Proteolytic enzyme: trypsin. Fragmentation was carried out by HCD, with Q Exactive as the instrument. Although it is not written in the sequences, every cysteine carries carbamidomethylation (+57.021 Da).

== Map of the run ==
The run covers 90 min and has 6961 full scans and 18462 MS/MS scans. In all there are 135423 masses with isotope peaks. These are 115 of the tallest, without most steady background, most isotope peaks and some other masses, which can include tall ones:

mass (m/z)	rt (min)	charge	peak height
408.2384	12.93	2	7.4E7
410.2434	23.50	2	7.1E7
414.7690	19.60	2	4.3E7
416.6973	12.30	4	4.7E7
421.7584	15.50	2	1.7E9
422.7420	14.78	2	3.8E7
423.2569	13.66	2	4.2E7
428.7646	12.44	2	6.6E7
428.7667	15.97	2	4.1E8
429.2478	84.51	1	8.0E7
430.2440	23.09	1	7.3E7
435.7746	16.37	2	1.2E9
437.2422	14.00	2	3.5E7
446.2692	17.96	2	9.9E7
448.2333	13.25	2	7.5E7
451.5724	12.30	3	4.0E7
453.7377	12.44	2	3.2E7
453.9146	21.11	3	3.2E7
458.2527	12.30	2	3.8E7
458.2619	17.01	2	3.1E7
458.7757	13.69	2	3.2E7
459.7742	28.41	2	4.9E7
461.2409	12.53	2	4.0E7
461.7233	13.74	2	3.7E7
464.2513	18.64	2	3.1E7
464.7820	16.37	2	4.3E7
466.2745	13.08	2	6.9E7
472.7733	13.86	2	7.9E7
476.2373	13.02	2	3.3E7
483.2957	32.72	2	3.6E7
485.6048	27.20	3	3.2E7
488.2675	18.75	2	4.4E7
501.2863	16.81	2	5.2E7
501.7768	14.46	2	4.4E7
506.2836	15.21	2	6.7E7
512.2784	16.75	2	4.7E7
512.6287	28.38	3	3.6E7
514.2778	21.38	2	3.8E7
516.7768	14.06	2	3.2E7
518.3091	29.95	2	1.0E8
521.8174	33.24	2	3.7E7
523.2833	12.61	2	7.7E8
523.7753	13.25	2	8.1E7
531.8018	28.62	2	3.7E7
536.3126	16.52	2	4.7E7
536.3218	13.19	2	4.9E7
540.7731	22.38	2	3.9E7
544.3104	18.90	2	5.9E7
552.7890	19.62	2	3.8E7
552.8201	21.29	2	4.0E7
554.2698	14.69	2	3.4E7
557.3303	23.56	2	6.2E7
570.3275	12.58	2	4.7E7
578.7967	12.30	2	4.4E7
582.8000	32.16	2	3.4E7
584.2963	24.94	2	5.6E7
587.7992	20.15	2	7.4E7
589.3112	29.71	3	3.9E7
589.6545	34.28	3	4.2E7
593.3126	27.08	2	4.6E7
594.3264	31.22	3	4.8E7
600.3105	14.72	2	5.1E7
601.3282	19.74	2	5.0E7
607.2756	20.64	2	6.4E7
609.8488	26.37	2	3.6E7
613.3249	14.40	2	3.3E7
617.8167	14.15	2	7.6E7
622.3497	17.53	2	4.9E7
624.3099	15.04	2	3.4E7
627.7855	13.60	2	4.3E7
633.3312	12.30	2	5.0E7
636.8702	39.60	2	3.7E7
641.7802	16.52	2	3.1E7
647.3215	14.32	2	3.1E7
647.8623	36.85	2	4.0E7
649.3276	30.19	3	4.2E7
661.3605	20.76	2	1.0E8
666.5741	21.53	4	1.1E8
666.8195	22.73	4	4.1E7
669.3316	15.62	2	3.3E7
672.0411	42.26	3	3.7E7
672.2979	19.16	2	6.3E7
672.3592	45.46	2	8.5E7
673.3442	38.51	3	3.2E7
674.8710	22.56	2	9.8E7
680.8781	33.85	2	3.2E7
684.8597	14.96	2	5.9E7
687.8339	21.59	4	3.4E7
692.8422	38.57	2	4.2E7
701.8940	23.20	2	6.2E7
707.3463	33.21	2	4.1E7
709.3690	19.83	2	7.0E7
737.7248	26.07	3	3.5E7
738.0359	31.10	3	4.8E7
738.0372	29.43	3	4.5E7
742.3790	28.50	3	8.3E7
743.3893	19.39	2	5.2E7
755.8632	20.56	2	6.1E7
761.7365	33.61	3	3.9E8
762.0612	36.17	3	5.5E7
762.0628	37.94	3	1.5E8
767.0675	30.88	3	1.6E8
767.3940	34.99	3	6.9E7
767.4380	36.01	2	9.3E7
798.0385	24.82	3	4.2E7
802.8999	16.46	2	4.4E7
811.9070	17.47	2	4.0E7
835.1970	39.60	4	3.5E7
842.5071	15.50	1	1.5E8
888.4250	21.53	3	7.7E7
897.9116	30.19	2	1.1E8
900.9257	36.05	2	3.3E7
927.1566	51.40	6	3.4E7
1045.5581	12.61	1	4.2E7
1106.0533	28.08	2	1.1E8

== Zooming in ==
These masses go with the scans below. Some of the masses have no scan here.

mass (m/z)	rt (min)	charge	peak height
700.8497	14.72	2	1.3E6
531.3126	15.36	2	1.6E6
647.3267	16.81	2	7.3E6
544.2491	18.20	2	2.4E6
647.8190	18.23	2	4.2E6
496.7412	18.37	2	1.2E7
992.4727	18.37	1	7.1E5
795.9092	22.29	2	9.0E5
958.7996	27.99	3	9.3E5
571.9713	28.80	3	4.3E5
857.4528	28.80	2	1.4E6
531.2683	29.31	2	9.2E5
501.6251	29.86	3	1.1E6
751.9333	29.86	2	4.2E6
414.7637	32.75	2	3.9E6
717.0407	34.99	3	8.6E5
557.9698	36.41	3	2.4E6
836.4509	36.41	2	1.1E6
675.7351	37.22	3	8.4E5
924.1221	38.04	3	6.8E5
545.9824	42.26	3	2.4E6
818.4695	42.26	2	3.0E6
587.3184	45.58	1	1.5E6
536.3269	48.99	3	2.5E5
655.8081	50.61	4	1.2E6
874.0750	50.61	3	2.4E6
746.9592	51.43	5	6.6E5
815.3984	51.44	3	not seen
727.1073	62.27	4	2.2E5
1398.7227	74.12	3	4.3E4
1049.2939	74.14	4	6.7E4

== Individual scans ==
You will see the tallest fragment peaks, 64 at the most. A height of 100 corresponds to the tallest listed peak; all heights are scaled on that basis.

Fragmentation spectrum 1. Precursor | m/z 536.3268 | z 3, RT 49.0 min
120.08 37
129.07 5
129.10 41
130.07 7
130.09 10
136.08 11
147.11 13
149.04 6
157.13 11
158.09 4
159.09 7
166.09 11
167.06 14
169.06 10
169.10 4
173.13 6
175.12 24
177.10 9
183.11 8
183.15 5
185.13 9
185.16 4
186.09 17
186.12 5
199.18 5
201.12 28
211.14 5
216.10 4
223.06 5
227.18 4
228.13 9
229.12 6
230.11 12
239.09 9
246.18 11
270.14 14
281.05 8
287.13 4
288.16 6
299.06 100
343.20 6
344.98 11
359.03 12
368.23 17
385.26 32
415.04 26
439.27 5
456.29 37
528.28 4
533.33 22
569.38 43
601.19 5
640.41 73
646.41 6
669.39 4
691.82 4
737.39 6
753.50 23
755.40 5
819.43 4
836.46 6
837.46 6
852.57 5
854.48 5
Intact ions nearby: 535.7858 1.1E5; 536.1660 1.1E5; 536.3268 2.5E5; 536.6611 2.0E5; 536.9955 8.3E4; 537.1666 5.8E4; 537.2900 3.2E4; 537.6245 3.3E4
Peptide call: none found

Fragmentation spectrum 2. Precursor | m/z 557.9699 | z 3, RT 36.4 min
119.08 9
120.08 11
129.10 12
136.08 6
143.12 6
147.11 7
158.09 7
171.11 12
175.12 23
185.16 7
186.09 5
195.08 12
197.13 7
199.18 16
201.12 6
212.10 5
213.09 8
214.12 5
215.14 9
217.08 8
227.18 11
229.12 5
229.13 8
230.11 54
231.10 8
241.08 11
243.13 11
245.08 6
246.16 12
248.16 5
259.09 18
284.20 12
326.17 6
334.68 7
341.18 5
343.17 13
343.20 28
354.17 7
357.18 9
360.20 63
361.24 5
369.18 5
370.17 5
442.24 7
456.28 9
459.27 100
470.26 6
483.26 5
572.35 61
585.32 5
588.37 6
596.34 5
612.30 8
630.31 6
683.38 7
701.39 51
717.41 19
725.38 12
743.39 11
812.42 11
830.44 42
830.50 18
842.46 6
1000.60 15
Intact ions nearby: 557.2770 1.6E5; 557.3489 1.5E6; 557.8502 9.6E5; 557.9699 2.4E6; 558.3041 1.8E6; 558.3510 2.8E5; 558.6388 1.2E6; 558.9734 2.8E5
Peptide call: TQIIETGVEELVNAR [confident]
Matched peaks: 175.12 y1; 246.16 y2; 360.20 y3; 459.27 y4; 572.35 y5; 701.39 y6; 830.44 y7; 230.11 b2; 343.20 b3; 456.28 b4; 585.32 b5; 743.39 b7; 842.46 b8; 158.09 y1-NH3; 229.13 y2-NH3; 343.17 y3-NH3; 442.24 y4-NH3; 683.38 y6-H2O; 812.42 y7-H2O; 212.10 b2-H2O; 213.09 b2-NH3; 326.17 b3-NH3; 725.38 b7-H2O; 186.09 internal-NA; 199.18 internal-II-CO; 201.12 internal-VE-CO; 214.12 internal-VN; 215.14 internal-IE-CO; 227.18 internal-II; 229.12 internal-VE; 231.10 internal-ET; 241.08 internal-EE-H2O; 243.13 internal-IE; 259.09 internal-EE
Probable co-eluting peptide: IGIIENLLTK [z=2] - 147.11 y1; 171.11 b2; 248.16 y2; 284.20 b3; 361.24 y3; 588.37 y5; 717.41 y6; 830.50 y7; 1000.60 y9

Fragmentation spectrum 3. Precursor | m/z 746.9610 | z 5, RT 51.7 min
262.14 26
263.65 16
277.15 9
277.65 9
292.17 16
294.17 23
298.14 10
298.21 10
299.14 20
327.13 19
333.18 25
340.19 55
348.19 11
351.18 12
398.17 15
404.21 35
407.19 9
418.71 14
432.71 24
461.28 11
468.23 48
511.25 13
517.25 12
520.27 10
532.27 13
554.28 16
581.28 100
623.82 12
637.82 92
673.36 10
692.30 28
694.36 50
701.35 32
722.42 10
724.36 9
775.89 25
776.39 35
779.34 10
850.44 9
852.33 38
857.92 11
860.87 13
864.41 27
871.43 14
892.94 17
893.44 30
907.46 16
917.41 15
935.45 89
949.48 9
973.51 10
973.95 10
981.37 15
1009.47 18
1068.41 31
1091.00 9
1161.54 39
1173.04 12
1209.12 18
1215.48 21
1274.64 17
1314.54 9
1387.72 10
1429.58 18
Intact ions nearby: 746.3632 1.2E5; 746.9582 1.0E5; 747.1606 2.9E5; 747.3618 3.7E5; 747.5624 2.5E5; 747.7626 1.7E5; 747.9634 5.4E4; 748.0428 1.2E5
Peptide call: RHPYFYAPELLYYAIIYKDVFSECCQAADK [confident]
Matched peaks: 262.14 y2; 333.18 y3; 404.21 y4; 532.27 y5; 692.30 y6; 852.33 y7; 981.37 y8; 1068.41 y9; 1215.48 y10; 1314.54 y11; 1429.58 y12; 779.34 y13++; 860.87 y14++; 917.41 y15++; 973.95 y16++; 1009.47 y17++; 1091.00 y18++; 294.17 b2; 554.28 b4; 277.65 b4++; 701.35 b5; 351.18 b5++; 864.41 b6; 432.71 b6++; 935.45 b7; 468.23 b7++; 1161.54 b9; 581.28 b9++; 1274.64 b10; 637.82 b10++; 1387.72 b11; 694.36 b11++; 775.89 b12++; 892.94 b14++; 949.48 b15++; 1209.12 b19++; 673.36 a5; 907.46 a7; 277.15 internal-LY; 292.17 internal-YK; 298.14 internal-APE; 298.21 internal-AII; 299.14 internal-YY-CO; 327.13 internal-YY; 340.19 internal-PEL; 348.19 internal-YAI; 398.17 internal-YYA; 407.19 internal-YKD; 461.28 internal-YAII; 511.25 internal-LYYA; 520.27 internal-IYKD; 776.39 b12++ iso1; 893.44 b14++ iso1

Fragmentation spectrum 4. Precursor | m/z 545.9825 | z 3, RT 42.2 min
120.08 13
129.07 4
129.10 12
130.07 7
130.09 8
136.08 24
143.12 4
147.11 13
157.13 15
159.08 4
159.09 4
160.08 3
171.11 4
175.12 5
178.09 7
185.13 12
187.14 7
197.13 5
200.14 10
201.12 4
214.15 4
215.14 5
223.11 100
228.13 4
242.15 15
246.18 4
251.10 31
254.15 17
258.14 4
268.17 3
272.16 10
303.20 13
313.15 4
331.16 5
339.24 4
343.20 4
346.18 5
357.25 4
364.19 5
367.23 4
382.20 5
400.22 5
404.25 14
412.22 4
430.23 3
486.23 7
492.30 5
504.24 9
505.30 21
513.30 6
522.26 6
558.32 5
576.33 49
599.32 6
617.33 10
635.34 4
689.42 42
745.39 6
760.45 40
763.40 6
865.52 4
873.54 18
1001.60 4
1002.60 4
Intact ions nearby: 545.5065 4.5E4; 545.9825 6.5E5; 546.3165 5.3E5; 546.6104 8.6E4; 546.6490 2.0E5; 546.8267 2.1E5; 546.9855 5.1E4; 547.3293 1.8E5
Peptide call: SYLGTLQIAIATTGVK [confident]
Matched peaks: 147.11 y1; 246.18 y2; 303.20 y3; 404.25 y4; 505.30 y5; 576.33 y6; 689.42 y7; 760.45 y8; 873.54 y9; 1001.60 y10; 251.10 b2; 364.19 b3; 522.26 b5; 635.34 b6; 763.40 b7; 129.10 y1-H2O; 130.09 y1-NH3; 558.32 y6-H2O; 492.30 y10-H2O++; 346.18 b3-H2O; 504.24 b5-H2O; 617.33 b6-H2O; 745.39 b7-H2O; 223.11 a2; 143.12 internal-LG-CO; 157.13 internal-IA-CO; 159.08 internal-GT; 171.11 internal-LG; 185.13 internal-IA; 187.14 internal-TL-CO; 197.13 internal-TL-H2O; 214.15 internal-LQ-CO; 215.14 internal-TL; 242.15 internal-LQ; 254.15 internal-LGT-H2O; 258.14 internal-TGV; 272.16 internal-LGT; 331.16 internal-ATTG; 343.20 internal-TLQ; 400.22 internal-GTLQ; 136.08 Y immonium; 1002.60 y10 iso1

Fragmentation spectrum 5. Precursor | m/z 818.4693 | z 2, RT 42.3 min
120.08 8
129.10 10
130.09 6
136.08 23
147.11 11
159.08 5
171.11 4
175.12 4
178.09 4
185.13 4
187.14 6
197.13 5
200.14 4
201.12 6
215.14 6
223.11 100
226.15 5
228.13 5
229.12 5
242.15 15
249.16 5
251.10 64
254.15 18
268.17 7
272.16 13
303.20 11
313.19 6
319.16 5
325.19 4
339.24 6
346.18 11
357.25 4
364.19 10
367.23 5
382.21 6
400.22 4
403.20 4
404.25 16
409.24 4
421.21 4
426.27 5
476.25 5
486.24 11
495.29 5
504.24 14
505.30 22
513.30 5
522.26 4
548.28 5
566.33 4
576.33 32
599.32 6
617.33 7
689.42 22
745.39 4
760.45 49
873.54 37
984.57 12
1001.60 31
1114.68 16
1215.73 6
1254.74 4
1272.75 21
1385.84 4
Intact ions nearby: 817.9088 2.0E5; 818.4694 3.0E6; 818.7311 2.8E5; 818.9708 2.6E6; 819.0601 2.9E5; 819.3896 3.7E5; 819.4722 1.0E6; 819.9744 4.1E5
Same neutral mass as scan 4, in a different charge state and at about the same time. Shared peaks include that scan's y3, y4, y5, y6, y7, y8, y9 and y10.
Peptide call: SYLGTLQIAIATTGVK [confident]
Matched peaks: 147.11 y1; 303.20 y3; 404.25 y4; 505.30 y5; 576.33 y6; 689.42 y7; 760.45 y8; 873.54 y9; 1001.60 y10; 1114.68 y11; 1215.73 y12; 1272.75 y13; 1385.84 y14; 251.10 b2; 364.19 b3; 421.21 b4; 522.26 b5; 129.10 y1-H2O; 130.09 y1-NH3; 984.57 y10-NH3; 1254.74 y13-H2O; 346.18 b3-H2O; 403.20 b4-H2O; 504.24 b5-H2O; 617.33 b6-H2O; 745.39 b7-H2O; 223.11 a2; 159.08 internal-GT; 171.11 internal-LG; 185.13 internal-IA; 187.14 internal-TL-CO; 197.13 internal-TL-H2O; 215.14 internal-TL; 242.15 internal-LQ; 254.15 internal-LGT-H2O; 272.16 internal-LGT; 313.19 internal-QIA; 400.22 internal-GTLQ; 426.27 internal-LQIA; 136.08 Y immonium

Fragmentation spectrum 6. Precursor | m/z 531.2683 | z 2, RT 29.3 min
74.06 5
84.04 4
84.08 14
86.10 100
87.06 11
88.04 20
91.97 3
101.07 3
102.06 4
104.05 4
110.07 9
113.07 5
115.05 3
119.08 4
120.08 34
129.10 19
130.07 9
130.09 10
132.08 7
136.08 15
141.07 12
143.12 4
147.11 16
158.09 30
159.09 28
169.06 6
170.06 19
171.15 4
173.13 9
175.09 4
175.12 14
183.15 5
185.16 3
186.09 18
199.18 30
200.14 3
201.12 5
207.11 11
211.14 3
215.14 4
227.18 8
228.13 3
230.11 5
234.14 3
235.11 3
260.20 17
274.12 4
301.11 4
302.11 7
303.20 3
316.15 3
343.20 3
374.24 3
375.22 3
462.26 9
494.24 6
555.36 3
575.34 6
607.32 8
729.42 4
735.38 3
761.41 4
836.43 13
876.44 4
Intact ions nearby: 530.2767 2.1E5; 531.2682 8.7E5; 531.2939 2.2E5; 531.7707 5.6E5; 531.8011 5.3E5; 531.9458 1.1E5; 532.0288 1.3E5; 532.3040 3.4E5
Peptide call: NADWLSDLK [confident]
Matched peaks: 147.11 y1; 260.20 y2; 375.22 y3; 462.26 y4; 575.34 y5; 761.41 y6; 876.44 y7; 186.09 b2; 301.11 b3; 129.10 y1-H2O; 130.09 y1-NH3; 169.06 b2-NH3; 87.06 a1; 158.09 a2; 173.13 internal-LS-CO; 201.12 internal-LS; 274.12 internal-DW-CO; 302.11 internal-DW; 316.15 internal-LSD; 84.08 K-NH3 immonium; 86.10 L/I immonium; 88.04 D immonium; 159.09 W immonium
Probable co-eluting peptide: LITQLFGDR [z=2] - 175.12 y1; 227.18 b2; 494.24 y4; 607.32 y5; 735.38 y6; 836.43 y7

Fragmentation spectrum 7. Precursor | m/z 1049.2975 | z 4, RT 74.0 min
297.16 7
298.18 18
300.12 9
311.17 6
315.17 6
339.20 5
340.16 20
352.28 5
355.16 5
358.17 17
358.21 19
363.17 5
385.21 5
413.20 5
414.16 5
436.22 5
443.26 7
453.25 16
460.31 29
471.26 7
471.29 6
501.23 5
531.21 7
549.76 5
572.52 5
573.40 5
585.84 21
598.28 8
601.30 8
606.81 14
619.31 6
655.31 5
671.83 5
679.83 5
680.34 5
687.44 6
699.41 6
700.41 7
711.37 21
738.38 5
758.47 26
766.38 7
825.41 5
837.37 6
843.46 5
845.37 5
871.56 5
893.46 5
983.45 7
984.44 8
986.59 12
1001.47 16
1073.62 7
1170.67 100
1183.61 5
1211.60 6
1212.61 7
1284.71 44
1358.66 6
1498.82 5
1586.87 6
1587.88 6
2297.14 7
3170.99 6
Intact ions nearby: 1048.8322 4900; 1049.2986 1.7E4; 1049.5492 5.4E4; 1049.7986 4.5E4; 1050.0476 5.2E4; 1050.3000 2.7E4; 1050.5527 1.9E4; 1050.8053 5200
Peptide call: GVNSINSSNQPLFILDGSPISSSFFSTLNPSDIANITVLK [probable]
Matched peaks: 460.31 y4; 573.40 y5; 687.44 y6; 758.47 y7; 871.56 y8; 986.59 y9; 1073.62 y10; 1170.67 y11; 585.84 y11++; 1284.71 y12; 699.41 y13++; 1498.82 y14; 358.17 b4; 471.26 b5; 1001.47 b10; 1211.60 b12; 1358.66 b13; 340.16 b4-H2O; 453.25 b5-H2O; 655.31 b7-NH3; 983.45 b10-H2O; 984.44 b10-NH3; 2297.14 b23-H2O; 443.26 a5; 1183.61 a12; 297.16 internal-NSI-H2O; 298.18 internal-SPI; 300.12 internal-PSD; 315.17 internal-NSI; 339.20 internal-QPL; 358.21 internal-PLF; 385.21 internal-SPIS; 413.20 internal-PSDI; 414.16 internal-NPSD; 471.29 internal-PLFI; 598.28 internal-PSDIAN; 619.31 internal-PISSSF; 1212.61 b12 iso1

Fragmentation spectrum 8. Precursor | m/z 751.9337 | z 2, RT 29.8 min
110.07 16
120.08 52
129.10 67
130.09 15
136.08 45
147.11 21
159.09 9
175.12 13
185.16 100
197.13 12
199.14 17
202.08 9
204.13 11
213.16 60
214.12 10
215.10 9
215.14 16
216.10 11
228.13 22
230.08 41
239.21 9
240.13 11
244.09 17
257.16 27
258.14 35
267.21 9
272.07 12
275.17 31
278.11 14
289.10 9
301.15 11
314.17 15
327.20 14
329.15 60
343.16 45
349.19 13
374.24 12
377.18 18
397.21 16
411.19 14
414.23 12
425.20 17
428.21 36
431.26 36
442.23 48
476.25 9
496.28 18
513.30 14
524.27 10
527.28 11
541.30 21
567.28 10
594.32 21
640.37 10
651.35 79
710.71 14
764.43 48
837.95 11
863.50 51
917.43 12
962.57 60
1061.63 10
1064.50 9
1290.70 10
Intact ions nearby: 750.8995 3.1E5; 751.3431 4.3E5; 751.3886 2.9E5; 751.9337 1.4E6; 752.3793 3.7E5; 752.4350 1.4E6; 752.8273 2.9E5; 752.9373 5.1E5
Peptide call: VLNDVVVIGYGVQK [confident]
Matched peaks: 147.11 y1; 275.17 y2; 374.24 y3; 431.26 y4; 594.32 y5; 651.35 y6; 764.43 y7; 863.50 y8; 962.57 y9; 1061.63 y10; 1290.70 y12; 213.16 b2; 327.20 b3; 442.23 b4; 541.30 b5; 640.37 b6; 129.10 y1-H2O; 130.09 y1-NH3; 257.16 y2-H2O; 258.14 y2-NH3; 414.23 y4-NH3; 425.20 b4-NH3; 524.27 b5-NH3; 185.16 a2; 513.30 a5; 199.14 internal-VV; 202.08 internal-ND-CO; 215.10 internal-DV; 228.13 internal-LN; 230.08 internal-ND; 278.11 internal-GYG; 314.17 internal-DVV; 329.15 internal-NDV; 343.16 internal-LND; 377.18 internal-GYGV; 428.21 internal-NDVV; 136.08 Y immonium

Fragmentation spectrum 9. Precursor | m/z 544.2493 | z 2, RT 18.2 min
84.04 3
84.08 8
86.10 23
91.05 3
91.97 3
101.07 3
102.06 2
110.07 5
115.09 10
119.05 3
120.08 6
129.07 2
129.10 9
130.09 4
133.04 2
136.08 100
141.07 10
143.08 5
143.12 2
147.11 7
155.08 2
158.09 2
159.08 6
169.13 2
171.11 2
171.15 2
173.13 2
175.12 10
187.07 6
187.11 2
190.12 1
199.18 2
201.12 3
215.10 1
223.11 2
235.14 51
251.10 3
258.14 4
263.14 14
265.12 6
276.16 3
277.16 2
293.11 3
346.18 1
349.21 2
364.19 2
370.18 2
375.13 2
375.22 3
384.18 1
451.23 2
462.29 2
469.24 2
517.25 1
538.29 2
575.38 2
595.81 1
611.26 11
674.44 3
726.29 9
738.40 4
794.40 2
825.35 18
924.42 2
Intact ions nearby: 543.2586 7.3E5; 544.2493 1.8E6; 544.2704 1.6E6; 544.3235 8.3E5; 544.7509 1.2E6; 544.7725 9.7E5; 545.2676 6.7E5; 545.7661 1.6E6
Peptide call: YVVDCFER [confident]
Matched peaks: 175.12 y1; 451.23 y3; 611.26 y4; 726.29 y5; 825.35 y6; 924.42 y7; 263.14 b2; 158.09 y1-NH3; 235.14 a2; 187.11 internal-VD-CO; 215.10 internal-VD; 375.13 internal-VDC; 84.04 E-H2O immonium; 102.06 E immonium; 120.08 F immonium; 133.04 C(cam) immonium; 136.08 Y immonium

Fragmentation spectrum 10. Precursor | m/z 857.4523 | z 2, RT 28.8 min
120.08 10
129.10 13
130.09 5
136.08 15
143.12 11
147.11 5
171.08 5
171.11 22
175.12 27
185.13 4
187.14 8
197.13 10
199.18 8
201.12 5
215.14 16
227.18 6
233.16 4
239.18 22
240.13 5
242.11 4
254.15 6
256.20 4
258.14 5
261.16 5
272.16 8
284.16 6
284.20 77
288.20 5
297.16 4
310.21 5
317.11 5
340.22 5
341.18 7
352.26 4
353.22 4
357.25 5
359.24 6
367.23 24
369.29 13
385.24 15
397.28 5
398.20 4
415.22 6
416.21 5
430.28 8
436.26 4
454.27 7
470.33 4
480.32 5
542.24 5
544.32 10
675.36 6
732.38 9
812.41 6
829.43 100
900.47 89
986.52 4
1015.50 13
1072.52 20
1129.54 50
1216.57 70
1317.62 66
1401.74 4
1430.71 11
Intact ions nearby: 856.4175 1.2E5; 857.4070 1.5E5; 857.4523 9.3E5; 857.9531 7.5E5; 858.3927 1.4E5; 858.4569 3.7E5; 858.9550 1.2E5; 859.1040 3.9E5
Peptide call: IGILTSGGDAPGMNAAIR [confident]
Matched peaks: 175.12 y1; 288.20 y2; 359.24 y3; 430.28 y4; 544.32 y5; 675.36 y6; 732.38 y7; 829.43 y8; 900.47 y9; 1015.50 y10; 1072.52 y11; 1129.54 y12; 1216.57 y13; 1317.62 y14; 1430.71 y15; 171.11 b2; 284.20 b3; 397.28 b4; 812.41 y8-NH3; 480.32 b5-H2O; 143.12 a2; 256.20 a3; 369.29 a4; 185.13 internal-AI; 187.14 internal-LT-CO; 197.13 internal-LT-H2O; 199.18 internal-IL-CO; 215.14 internal-LT; 227.18 internal-IL; 317.11 internal-SGGD; 385.24 internal-GILT; 542.24 internal-PGMNAA

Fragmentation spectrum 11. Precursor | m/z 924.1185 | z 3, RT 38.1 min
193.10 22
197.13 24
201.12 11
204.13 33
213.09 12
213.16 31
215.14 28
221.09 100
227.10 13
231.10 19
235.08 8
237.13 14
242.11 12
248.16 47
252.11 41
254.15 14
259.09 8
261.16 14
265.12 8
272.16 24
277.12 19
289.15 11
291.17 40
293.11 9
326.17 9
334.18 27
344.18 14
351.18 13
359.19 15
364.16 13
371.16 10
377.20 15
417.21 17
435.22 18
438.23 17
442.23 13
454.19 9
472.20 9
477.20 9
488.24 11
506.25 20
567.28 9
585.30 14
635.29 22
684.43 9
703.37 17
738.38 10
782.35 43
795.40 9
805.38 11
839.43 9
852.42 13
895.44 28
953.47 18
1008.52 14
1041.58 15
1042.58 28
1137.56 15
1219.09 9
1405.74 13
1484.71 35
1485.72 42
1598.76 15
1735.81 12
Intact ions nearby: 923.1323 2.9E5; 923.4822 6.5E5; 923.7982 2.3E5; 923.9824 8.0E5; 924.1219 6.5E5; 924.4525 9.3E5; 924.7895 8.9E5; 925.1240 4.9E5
Peptide call: YGITGTTEIVHNPSYELLFEEETK [confident]
Matched peaks: 248.16 y2; 377.20 y3; 506.25 y4; 635.29 y5; 782.35 y6; 895.44 y7; 1008.52 y8; 1137.56 y9; 1484.71 y12; 1598.76 y13; 1735.81 y14; 1219.09 y21++; 221.09 b2; 334.18 b3; 435.22 b4; 359.19 y3-H2O; 488.24 y4-H2O; 417.21 b4-H2O; 193.10 a2; 197.13 internal-IT-H2O; 213.09 internal-TE-H2O; 215.14 internal-IT; 231.10 internal-TE; 237.13 internal-VH; 252.11 internal-HN; 254.15 internal-GIT-H2O; 259.09 internal-EE; 261.16 internal-LF; 265.12 internal-YE-CO; 272.16 internal-GIT; 277.12 internal-FE; 293.11 internal-YE; 326.17 internal-TEI-H2O; 344.18 internal-TEI; 351.18 internal-VHN; 477.20 internal-PSYE; 703.37 internal-PSYELL; 1485.72 y12 iso1
Probable co-eluting peptide: IVNDPEHPVLFFFSGK [z=2] - 204.13 y2; 213.16 b2; 291.17 y3; 438.23 y4; 442.23 b4; 805.38 b7; 1041.58 y9

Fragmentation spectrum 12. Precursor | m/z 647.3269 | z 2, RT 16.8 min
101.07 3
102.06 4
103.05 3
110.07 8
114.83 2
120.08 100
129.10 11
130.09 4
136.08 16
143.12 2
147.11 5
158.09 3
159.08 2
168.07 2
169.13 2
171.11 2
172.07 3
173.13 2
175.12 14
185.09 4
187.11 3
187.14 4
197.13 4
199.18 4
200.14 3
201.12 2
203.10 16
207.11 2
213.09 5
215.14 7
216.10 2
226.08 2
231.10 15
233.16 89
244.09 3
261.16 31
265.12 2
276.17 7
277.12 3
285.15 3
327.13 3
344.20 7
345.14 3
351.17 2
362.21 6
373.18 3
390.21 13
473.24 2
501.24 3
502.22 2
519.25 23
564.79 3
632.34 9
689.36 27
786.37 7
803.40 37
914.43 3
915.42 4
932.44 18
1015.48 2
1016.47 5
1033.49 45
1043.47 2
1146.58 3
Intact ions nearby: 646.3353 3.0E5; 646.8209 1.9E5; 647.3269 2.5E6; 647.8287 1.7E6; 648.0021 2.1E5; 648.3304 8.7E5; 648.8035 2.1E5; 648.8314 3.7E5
Peptide call: FLTENGIENTR [confident]
Matched peaks: 175.12 y1; 276.17 y2; 390.21 y3; 519.25 y4; 632.34 y5; 689.36 y6; 803.40 y7; 932.44 y8; 1033.49 y9; 1146.58 y10; 261.16 b2; 362.21 b3; 158.09 y1-NH3; 373.18 y3-NH3; 501.24 y4-H2O; 502.22 y4-NH3; 786.37 y7-NH3; 914.43 y8-H2O; 915.42 y8-NH3; 1015.48 y9-H2O; 1016.47 y9-NH3; 564.79 y10-H2O++; 344.20 b3-H2O; 473.24 b4-H2O; 233.16 a2; 143.12 internal-GI-CO; 171.11 internal-GI; 172.07 internal-NG; 187.14 internal-LT-CO; 197.13 internal-LT-H2O; 203.10 internal-TE-CO; 213.09 internal-TE-H2O; 215.14 internal-LT; 216.10 internal-NT; 226.08 internal-EN-H2O; 231.10 internal-TE; 244.09 internal-EN; 285.15 internal-NGI; 327.13 internal-TEN-H2O; 345.14 internal-TEN; 102.06 E immonium; 120.08 F immonium

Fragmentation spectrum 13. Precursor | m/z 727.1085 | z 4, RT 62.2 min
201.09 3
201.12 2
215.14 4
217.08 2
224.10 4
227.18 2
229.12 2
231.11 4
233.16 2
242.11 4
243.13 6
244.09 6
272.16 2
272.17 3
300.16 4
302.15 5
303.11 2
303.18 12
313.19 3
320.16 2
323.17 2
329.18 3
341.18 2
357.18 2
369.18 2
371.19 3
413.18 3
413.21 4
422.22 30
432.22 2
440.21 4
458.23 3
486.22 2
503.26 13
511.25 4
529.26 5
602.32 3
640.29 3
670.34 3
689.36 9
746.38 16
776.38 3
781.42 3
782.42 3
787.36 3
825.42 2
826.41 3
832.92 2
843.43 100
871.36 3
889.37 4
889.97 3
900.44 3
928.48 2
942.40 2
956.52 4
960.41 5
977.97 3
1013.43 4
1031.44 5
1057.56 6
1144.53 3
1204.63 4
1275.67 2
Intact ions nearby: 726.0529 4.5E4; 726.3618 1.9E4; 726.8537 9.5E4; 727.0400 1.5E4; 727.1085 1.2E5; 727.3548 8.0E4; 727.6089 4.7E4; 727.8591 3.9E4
Peptide call: GLTDAAECAAAIGEGLEAFTIPGSVAEQR via the M+1 peak [confident]
Matched peaks: 303.18 y2; 432.22 y3; 503.26 y4; 602.32 y5; 689.36 y6; 746.38 y7; 843.43 y8; 422.22 y8++; 956.52 y9; 1057.56 y10; 1204.63 y11; 1275.67 y12; 272.16 b3; 458.23 b5; 529.26 b6; 889.37 b9; 960.41 b10; 1031.44 b11; 1144.53 b12; 825.42 y8-H2O; 826.41 y8-NH3; 413.21 y8-H2O++; 928.48 y18-H2O++; 369.18 b4-H2O; 440.21 b5-H2O; 511.25 b6-H2O; 640.29 b7-H2O; 871.36 b9-H2O; 942.40 b10-H2O; 1013.43 b11-H2O; 201.09 internal-AE; 215.14 internal-LT; 217.08 internal-TD; 224.10 internal-PGS-H2O; 242.11 internal-PGS; 243.13 internal-LE; 244.09 internal-GEG; 300.16 internal-IGE; 302.15 internal-AFT-H2O; 303.11 internal-CAA; 313.19 internal-AAIG; 320.16 internal-AFT; 341.18 internal-PGSV; 357.18 internal-IGEG; 371.19 internal-AIGE

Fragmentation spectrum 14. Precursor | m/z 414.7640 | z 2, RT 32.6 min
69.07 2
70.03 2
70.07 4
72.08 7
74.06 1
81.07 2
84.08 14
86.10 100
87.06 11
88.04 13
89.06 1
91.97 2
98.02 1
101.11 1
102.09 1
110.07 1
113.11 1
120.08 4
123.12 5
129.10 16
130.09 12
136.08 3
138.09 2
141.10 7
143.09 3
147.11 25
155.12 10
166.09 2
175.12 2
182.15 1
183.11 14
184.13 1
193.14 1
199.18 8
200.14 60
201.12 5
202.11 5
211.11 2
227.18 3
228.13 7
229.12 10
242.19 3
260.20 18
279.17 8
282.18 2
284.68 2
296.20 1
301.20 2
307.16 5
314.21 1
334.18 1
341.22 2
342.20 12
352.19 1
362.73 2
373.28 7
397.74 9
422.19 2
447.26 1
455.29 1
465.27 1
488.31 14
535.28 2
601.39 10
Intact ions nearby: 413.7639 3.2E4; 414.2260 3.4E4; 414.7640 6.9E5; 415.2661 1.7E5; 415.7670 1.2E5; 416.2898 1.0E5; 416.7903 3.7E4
Peptide call: NLIDILK [probable]
Matched peaks: 147.11 y1; 260.20 y2; 373.28 y3; 488.31 y4; 601.39 y5; 301.20 y5++; 228.13 b2; 341.22 b3; 129.10 y1-H2O; 130.09 y1-NH3; 242.19 y2-H2O; 211.11 b2-NH3; 87.06 a1; 200.14 a2; 199.18 internal-LI-CO; 201.12 internal-ID-CO; 227.18 internal-LI; 229.12 internal-ID; 342.20 internal-LID; 455.29 internal-LIDI; 84.08 K-NH3 immonium; 86.10 L/I immonium; 88.04 D immonium; 101.11 K immonium

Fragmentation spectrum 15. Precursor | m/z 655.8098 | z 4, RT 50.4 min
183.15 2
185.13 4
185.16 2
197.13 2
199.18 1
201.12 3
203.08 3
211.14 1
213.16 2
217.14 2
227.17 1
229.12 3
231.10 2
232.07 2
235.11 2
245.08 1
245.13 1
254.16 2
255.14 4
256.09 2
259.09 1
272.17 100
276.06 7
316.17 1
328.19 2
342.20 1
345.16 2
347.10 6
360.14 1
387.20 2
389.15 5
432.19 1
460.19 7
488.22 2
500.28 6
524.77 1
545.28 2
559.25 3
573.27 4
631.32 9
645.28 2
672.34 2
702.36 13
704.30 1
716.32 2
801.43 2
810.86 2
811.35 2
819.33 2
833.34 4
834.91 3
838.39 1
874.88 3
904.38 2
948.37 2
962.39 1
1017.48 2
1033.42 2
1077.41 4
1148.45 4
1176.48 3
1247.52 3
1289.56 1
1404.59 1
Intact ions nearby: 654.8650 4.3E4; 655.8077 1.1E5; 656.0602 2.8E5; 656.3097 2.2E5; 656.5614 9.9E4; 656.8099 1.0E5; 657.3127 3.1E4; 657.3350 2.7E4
Peptide call: IACDLVDEGMRTEEEAVAMIDPR [confident]
Matched peaks: 272.17 y2; 387.20 y3; 500.28 y4; 631.32 y5; 316.17 y5++; 702.36 y6; 801.43 y7; 185.13 b2; 345.16 b3; 460.19 b4; 573.27 b5; 672.34 b6; 874.88 b15++; 254.16 y2-H2O; 255.14 y2-NH3; 432.19 a4; 545.28 a5; 185.16 internal-LV-CO; 201.12 internal-DL-CO; 203.08 internal-AM; 213.16 internal-LV; 229.12 internal-DL; 231.10 internal-TE; 232.07 internal-AC; 245.08 internal-DE; 259.09 internal-EE; 276.06 internal-CD; 328.19 internal-DLV; 347.10 internal-ACD; 360.14 internal-TEE; 389.15 internal-CDL; 488.22 internal-CDLV

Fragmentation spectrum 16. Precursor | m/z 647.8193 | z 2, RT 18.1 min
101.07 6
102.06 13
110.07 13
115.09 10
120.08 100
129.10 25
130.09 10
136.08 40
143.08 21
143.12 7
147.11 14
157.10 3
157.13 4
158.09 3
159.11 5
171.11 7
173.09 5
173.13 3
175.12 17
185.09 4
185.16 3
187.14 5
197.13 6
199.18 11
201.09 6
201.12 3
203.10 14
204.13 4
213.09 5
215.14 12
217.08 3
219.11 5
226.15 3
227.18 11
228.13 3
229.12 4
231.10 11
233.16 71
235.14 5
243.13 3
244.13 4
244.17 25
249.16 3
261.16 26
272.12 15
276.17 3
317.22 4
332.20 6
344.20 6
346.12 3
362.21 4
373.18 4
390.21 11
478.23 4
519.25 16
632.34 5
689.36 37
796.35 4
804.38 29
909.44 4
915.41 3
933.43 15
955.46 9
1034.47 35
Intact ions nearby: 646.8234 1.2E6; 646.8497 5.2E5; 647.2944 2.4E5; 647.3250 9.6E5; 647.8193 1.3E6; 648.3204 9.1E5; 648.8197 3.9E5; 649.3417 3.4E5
Compared with scan 12, this peptide measures about 0.98 Da heavier. The peaks in common include that scan's b2, b3, y1, y2, y3, y4, y5 and y6. Shifted by that mass: that scan's y7 to 804.38, y8 to 933.43, y9 to 1034.47.
Peptide call: FLTEN[+0.9840]GIENTR [confident]
Matched peaks: 175.12 y1; 276.17 y2; 390.21 y3; 519.25 y4; 632.34 y5; 689.36 y6; 804.38 y7; 933.43 y8; 1034.47 y9; 261.16 b2; 362.21 b3; 158.09 y1-NH3; 373.18 y3-NH3; 915.41 y8-H2O; 344.20 b3-H2O; 233.16 a2; 143.12 internal-GI-CO; 171.11 internal-GI; 187.14 internal-LT-CO; 197.13 internal-LT-H2O; 203.10 internal-TE-CO; 213.09 internal-TE-H2O; 215.14 internal-LT; 231.10 internal-TE; 243.13 internal-IE; 346.12 internal-TEN[+0.9840]; 102.06 E immonium; 120.08 F immonium

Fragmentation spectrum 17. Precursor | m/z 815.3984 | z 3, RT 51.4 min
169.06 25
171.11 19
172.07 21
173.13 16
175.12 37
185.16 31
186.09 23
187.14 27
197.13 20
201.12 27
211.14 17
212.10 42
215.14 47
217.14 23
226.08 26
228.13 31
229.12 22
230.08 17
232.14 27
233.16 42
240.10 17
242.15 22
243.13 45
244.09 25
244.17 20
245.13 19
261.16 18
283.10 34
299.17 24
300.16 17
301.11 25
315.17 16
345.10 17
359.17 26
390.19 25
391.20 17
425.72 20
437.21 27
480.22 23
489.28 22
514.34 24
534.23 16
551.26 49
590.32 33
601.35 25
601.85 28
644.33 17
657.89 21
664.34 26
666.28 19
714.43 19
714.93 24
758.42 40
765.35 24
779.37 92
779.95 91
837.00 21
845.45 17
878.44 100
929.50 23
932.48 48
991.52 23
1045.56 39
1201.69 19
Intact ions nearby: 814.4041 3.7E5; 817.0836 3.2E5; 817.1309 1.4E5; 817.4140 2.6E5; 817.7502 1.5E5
Peptide call: no peptide assigned

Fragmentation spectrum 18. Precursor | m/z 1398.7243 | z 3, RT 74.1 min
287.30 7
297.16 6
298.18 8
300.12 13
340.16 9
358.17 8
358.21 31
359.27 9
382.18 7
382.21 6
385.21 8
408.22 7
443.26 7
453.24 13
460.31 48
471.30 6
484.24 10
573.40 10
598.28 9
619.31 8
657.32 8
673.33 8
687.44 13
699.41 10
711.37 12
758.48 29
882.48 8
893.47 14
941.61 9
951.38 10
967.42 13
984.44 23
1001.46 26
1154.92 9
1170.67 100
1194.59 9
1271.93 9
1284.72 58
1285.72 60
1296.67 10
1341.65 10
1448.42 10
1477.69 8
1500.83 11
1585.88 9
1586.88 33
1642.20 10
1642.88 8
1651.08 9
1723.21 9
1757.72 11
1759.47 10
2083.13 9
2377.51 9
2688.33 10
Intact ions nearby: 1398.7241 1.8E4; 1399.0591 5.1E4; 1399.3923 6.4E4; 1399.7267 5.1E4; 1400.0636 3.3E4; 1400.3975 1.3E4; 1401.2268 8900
The same neutral mass as scan 7, at another charge and at about the same time. Recurring here: scan 7's b10, y4, y5, y6, y7, y11, y12 and y13++.
Peptide call: GVNSINSSNQPLFILDGSPISSSFFSTLNPSDIANITVLK [probable]
Matched peaks: 359.27 y3; 460.31 y4; 573.40 y5; 687.44 y6; 758.48 y7; 1170.67 y11; 1284.72 y12; 699.41 y13++; 1585.88 y15; 358.17 b4; 1001.46 b10; 1296.67 y25-H2O++; 340.16 b4-H2O; 453.24 b5-H2O; 984.44 b10-NH3; 1341.65 b13-NH3; 298.18 internal-SPI; 300.12 internal-PSD; 358.21 internal-PLF; 382.18 internal-SFF; 385.21 internal-SPIS; 471.30 internal-PLFI; 484.24 internal-PSDIA; 598.28 internal-PSDIAN; 619.31 internal-PISSSF; 1285.72 y12 iso1

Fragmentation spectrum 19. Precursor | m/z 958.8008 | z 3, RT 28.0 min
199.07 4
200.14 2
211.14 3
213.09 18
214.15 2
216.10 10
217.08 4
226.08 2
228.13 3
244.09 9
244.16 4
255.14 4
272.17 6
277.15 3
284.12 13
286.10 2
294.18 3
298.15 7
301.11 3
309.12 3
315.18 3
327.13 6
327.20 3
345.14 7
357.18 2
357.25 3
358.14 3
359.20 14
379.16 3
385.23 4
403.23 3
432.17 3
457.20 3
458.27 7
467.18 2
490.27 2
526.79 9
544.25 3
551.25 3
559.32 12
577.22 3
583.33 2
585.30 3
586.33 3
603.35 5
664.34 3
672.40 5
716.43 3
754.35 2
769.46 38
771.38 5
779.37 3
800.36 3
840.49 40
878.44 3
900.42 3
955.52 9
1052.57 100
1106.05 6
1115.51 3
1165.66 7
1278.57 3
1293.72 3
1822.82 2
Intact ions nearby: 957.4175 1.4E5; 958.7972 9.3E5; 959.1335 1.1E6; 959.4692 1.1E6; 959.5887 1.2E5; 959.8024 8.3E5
Peptide call: WKNDAGVESQYSTDQLPDAPLTVSPR [confident]
Matched peaks: 272.17 y2; 359.20 y3; 458.27 y4; 559.32 y5; 672.40 y6; 769.46 y7; 385.23 y7++; 840.49 y8; 955.52 y9; 1052.57 y10; 526.79 y10++; 1165.66 y11; 583.33 y11++; 1293.72 y12; 315.18 b2; 544.25 b4; 771.38 b7; 900.42 b8; 1115.51 b10; 1278.57 b11; 1822.82 b16; 255.14 y2-NH3; 298.15 b2-NH3; 754.35 b7-NH3; 199.07 internal-ES-H2O; 211.14 internal-LP; 213.09 internal-PD; 216.10 internal-SQ; 217.08 internal-ES; 228.13 internal-AGV; 244.09 internal-DQ; 284.12 internal-PDA; 301.11 internal-NDA; 327.13 internal-ESQ-H2O; 345.14 internal-ESQ; 357.18 internal-DQL; 358.14 internal-NDAG; 379.16 internal-SQY; 432.17 internal-STDQ; 467.18 internal-YSTD

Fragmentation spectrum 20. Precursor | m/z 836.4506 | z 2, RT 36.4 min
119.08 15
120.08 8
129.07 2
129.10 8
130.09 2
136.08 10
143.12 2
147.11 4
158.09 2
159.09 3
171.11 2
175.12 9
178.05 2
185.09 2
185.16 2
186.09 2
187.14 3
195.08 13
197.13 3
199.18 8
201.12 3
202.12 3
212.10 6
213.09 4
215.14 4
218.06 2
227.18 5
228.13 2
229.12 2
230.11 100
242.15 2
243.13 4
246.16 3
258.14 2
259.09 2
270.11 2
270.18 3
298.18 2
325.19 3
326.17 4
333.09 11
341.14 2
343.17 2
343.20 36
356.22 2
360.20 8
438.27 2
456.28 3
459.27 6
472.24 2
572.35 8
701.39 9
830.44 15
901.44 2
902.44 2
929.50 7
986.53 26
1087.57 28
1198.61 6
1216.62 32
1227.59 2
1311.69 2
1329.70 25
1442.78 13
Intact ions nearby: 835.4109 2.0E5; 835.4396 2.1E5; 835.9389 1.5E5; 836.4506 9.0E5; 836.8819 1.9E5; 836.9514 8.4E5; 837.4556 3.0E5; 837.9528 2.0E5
Same neutral mass as scan 2, in a different charge state and at about the same time. Recurring here: that scan's b4, y1, y2, y3, y4, y5, y6 and y7.
Peptide call: TQIIETGVEELVNAR [confident]
Matched peaks: 175.12 y1; 246.16 y2; 360.20 y3; 459.27 y4; 572.35 y5; 701.39 y6; 830.44 y7; 929.50 y8; 986.53 y9; 1087.57 y10; 1216.62 y11; 1329.70 y12; 1442.78 y13; 230.11 b2; 343.20 b3; 456.28 b4; 158.09 y1-NH3; 343.17 y3-NH3; 1198.61 y11-H2O; 1311.69 y12-H2O; 212.10 b2-H2O; 213.09 b2-NH3; 325.19 b3-H2O; 326.17 b3-NH3; 438.27 b4-H2O; 202.12 a2; 186.09 internal-NA; 199.18 internal-II-CO; 201.12 internal-VE-CO; 215.14 internal-IE-CO; 227.18 internal-II; 229.12 internal-VE; 242.15 internal-QI; 243.13 internal-IE; 258.14 internal-TGV; 259.09 internal-EE; 356.22 internal-IIE

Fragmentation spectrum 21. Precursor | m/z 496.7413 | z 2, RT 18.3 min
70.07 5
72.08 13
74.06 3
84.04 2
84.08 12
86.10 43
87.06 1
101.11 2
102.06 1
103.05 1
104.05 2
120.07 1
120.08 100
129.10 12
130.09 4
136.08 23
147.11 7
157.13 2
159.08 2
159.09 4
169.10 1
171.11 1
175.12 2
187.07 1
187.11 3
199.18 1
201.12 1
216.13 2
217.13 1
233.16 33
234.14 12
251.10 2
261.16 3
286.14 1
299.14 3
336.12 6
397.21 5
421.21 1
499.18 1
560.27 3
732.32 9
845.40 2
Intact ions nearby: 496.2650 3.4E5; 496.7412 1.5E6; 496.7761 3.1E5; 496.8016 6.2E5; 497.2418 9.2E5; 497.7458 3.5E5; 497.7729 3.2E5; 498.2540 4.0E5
Peptide call: FLGDYYSK [confident]
Matched peaks: 147.11 y1; 234.14 y2; 397.21 y3; 560.27 y4; 732.32 y6; 845.40 y7; 261.16 b2; 129.10 y1-H2O; 130.09 y1-NH3; 216.13 y2-H2O; 233.16 a2; 171.11 internal-LG; 251.10 internal-YS; 286.14 internal-LGD; 336.12 internal-GDY; 499.18 internal-GDYY; 84.08 K-NH3 immonium; 86.10 L/I immonium; 101.11 K immonium; 120.08 F immonium; 136.08 Y immonium

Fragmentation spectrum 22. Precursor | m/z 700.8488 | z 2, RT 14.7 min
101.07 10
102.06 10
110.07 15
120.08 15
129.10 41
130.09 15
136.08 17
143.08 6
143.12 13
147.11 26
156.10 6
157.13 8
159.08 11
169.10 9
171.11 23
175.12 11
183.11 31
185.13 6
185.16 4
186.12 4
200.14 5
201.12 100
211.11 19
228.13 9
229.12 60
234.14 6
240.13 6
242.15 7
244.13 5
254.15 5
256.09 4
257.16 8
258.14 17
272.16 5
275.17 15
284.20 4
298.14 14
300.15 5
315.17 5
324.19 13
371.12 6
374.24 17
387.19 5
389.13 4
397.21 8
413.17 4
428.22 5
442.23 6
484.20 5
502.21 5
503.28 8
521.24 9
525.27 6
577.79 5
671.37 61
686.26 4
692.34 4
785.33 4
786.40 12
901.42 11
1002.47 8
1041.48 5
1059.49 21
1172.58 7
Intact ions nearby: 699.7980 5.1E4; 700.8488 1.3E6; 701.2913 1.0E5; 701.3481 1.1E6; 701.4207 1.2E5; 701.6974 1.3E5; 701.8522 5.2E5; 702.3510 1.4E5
Peptide call: no peptide assigned

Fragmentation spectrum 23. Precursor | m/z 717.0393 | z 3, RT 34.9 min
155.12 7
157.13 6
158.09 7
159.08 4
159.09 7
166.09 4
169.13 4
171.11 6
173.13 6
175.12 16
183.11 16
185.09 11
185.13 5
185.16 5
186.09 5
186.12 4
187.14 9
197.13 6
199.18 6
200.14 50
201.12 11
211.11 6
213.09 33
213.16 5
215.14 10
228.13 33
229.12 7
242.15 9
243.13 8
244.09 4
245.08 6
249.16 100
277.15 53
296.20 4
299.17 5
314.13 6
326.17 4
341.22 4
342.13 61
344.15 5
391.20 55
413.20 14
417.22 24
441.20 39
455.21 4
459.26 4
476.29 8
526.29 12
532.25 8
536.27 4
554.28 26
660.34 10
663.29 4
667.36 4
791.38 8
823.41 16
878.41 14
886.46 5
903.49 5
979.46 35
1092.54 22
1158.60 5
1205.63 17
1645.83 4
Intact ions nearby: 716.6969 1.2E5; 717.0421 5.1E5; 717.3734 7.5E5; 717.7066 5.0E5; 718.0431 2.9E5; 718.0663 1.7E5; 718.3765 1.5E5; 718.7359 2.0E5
Peptide call: YLNIPDEVLITSMKDNQR [confident]
Matched peaks: 175.12 y1; 417.22 y3; 532.25 y4; 660.34 y5; 791.38 y6; 878.41 y7; 979.46 y8; 1092.54 y9; 1205.63 y10; 1645.83 y14; 823.41 y14++; 277.15 b2; 391.20 b3; 158.09 y1-NH3; 249.16 a2; 185.09 internal-PD-CO; 185.16 internal-VL-CO; 187.14 internal-IT-CO; 197.13 internal-IT-H2O; 200.14 internal-LN-CO; 201.12 internal-EV-CO; 211.11 internal-EV-H2O; 213.09 internal-PD; 213.16 internal-VL; 215.14 internal-IT; 228.13 internal-LN; 229.12 internal-EV; 245.08 internal-DE; 326.17 internal-IPD; 341.22 internal-LNI; 342.13 internal-PDE; 344.15 internal-DEV; 441.20 internal-PDEV; 455.21 internal-IPDE; 554.28 internal-PDEVL; 667.36 internal-PDEVLI

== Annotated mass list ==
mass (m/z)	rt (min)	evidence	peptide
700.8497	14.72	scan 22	not assigned
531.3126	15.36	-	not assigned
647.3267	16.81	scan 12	FLTENGIENTR
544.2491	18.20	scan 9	YVVDCFER
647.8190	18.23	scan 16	FLTEN[+0.9840]GIENTR
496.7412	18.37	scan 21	FLGDYYSK
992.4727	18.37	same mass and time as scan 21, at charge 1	FLGDYYSK
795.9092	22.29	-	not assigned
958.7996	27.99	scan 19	WKNDAGVESQYSTDQLPDAPLTVSPR
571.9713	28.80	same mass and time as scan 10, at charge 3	IGILTSGGDAPGMNAAIR
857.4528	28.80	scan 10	IGILTSGGDAPGMNAAIR
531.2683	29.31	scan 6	NADWLSDLK
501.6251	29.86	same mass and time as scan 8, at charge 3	VLNDVVVIGYGVQK
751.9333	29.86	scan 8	VLNDVVVIGYGVQK
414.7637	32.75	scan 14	NLIDILK
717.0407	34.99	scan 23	YLNIPDEVLITSMKDNQR
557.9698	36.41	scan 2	TQIIETGVEELVNAR
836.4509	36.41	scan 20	TQIIETGVEELVNAR
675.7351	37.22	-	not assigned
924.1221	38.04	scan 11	YGITGTTEIVHNPSYELLFEEETK
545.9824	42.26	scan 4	SYLGTLQIAIATTGVK
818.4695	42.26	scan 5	SYLGTLQIAIATTGVK
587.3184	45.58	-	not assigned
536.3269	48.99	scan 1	not assigned
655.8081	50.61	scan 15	IACDLVDEGMRTEEEAVAMIDPR
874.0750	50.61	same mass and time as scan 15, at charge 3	IACDLVDEGMRTEEEAVAMIDPR
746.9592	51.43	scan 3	RHPYFYAPELLYYAIIYKDVFSECCQAADK
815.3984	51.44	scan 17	not assigned
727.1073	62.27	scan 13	GLTDAAECAAAIGEGLEAFTIPGSVAEQR via the M+1 peak
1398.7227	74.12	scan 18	GVNSINSSNQPLFILDGSPISSSFFSTLNPSDIANITVLK
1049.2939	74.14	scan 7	GVNSINSSNQPLFILDGSPISSSFFSTLNPSDIANITVLK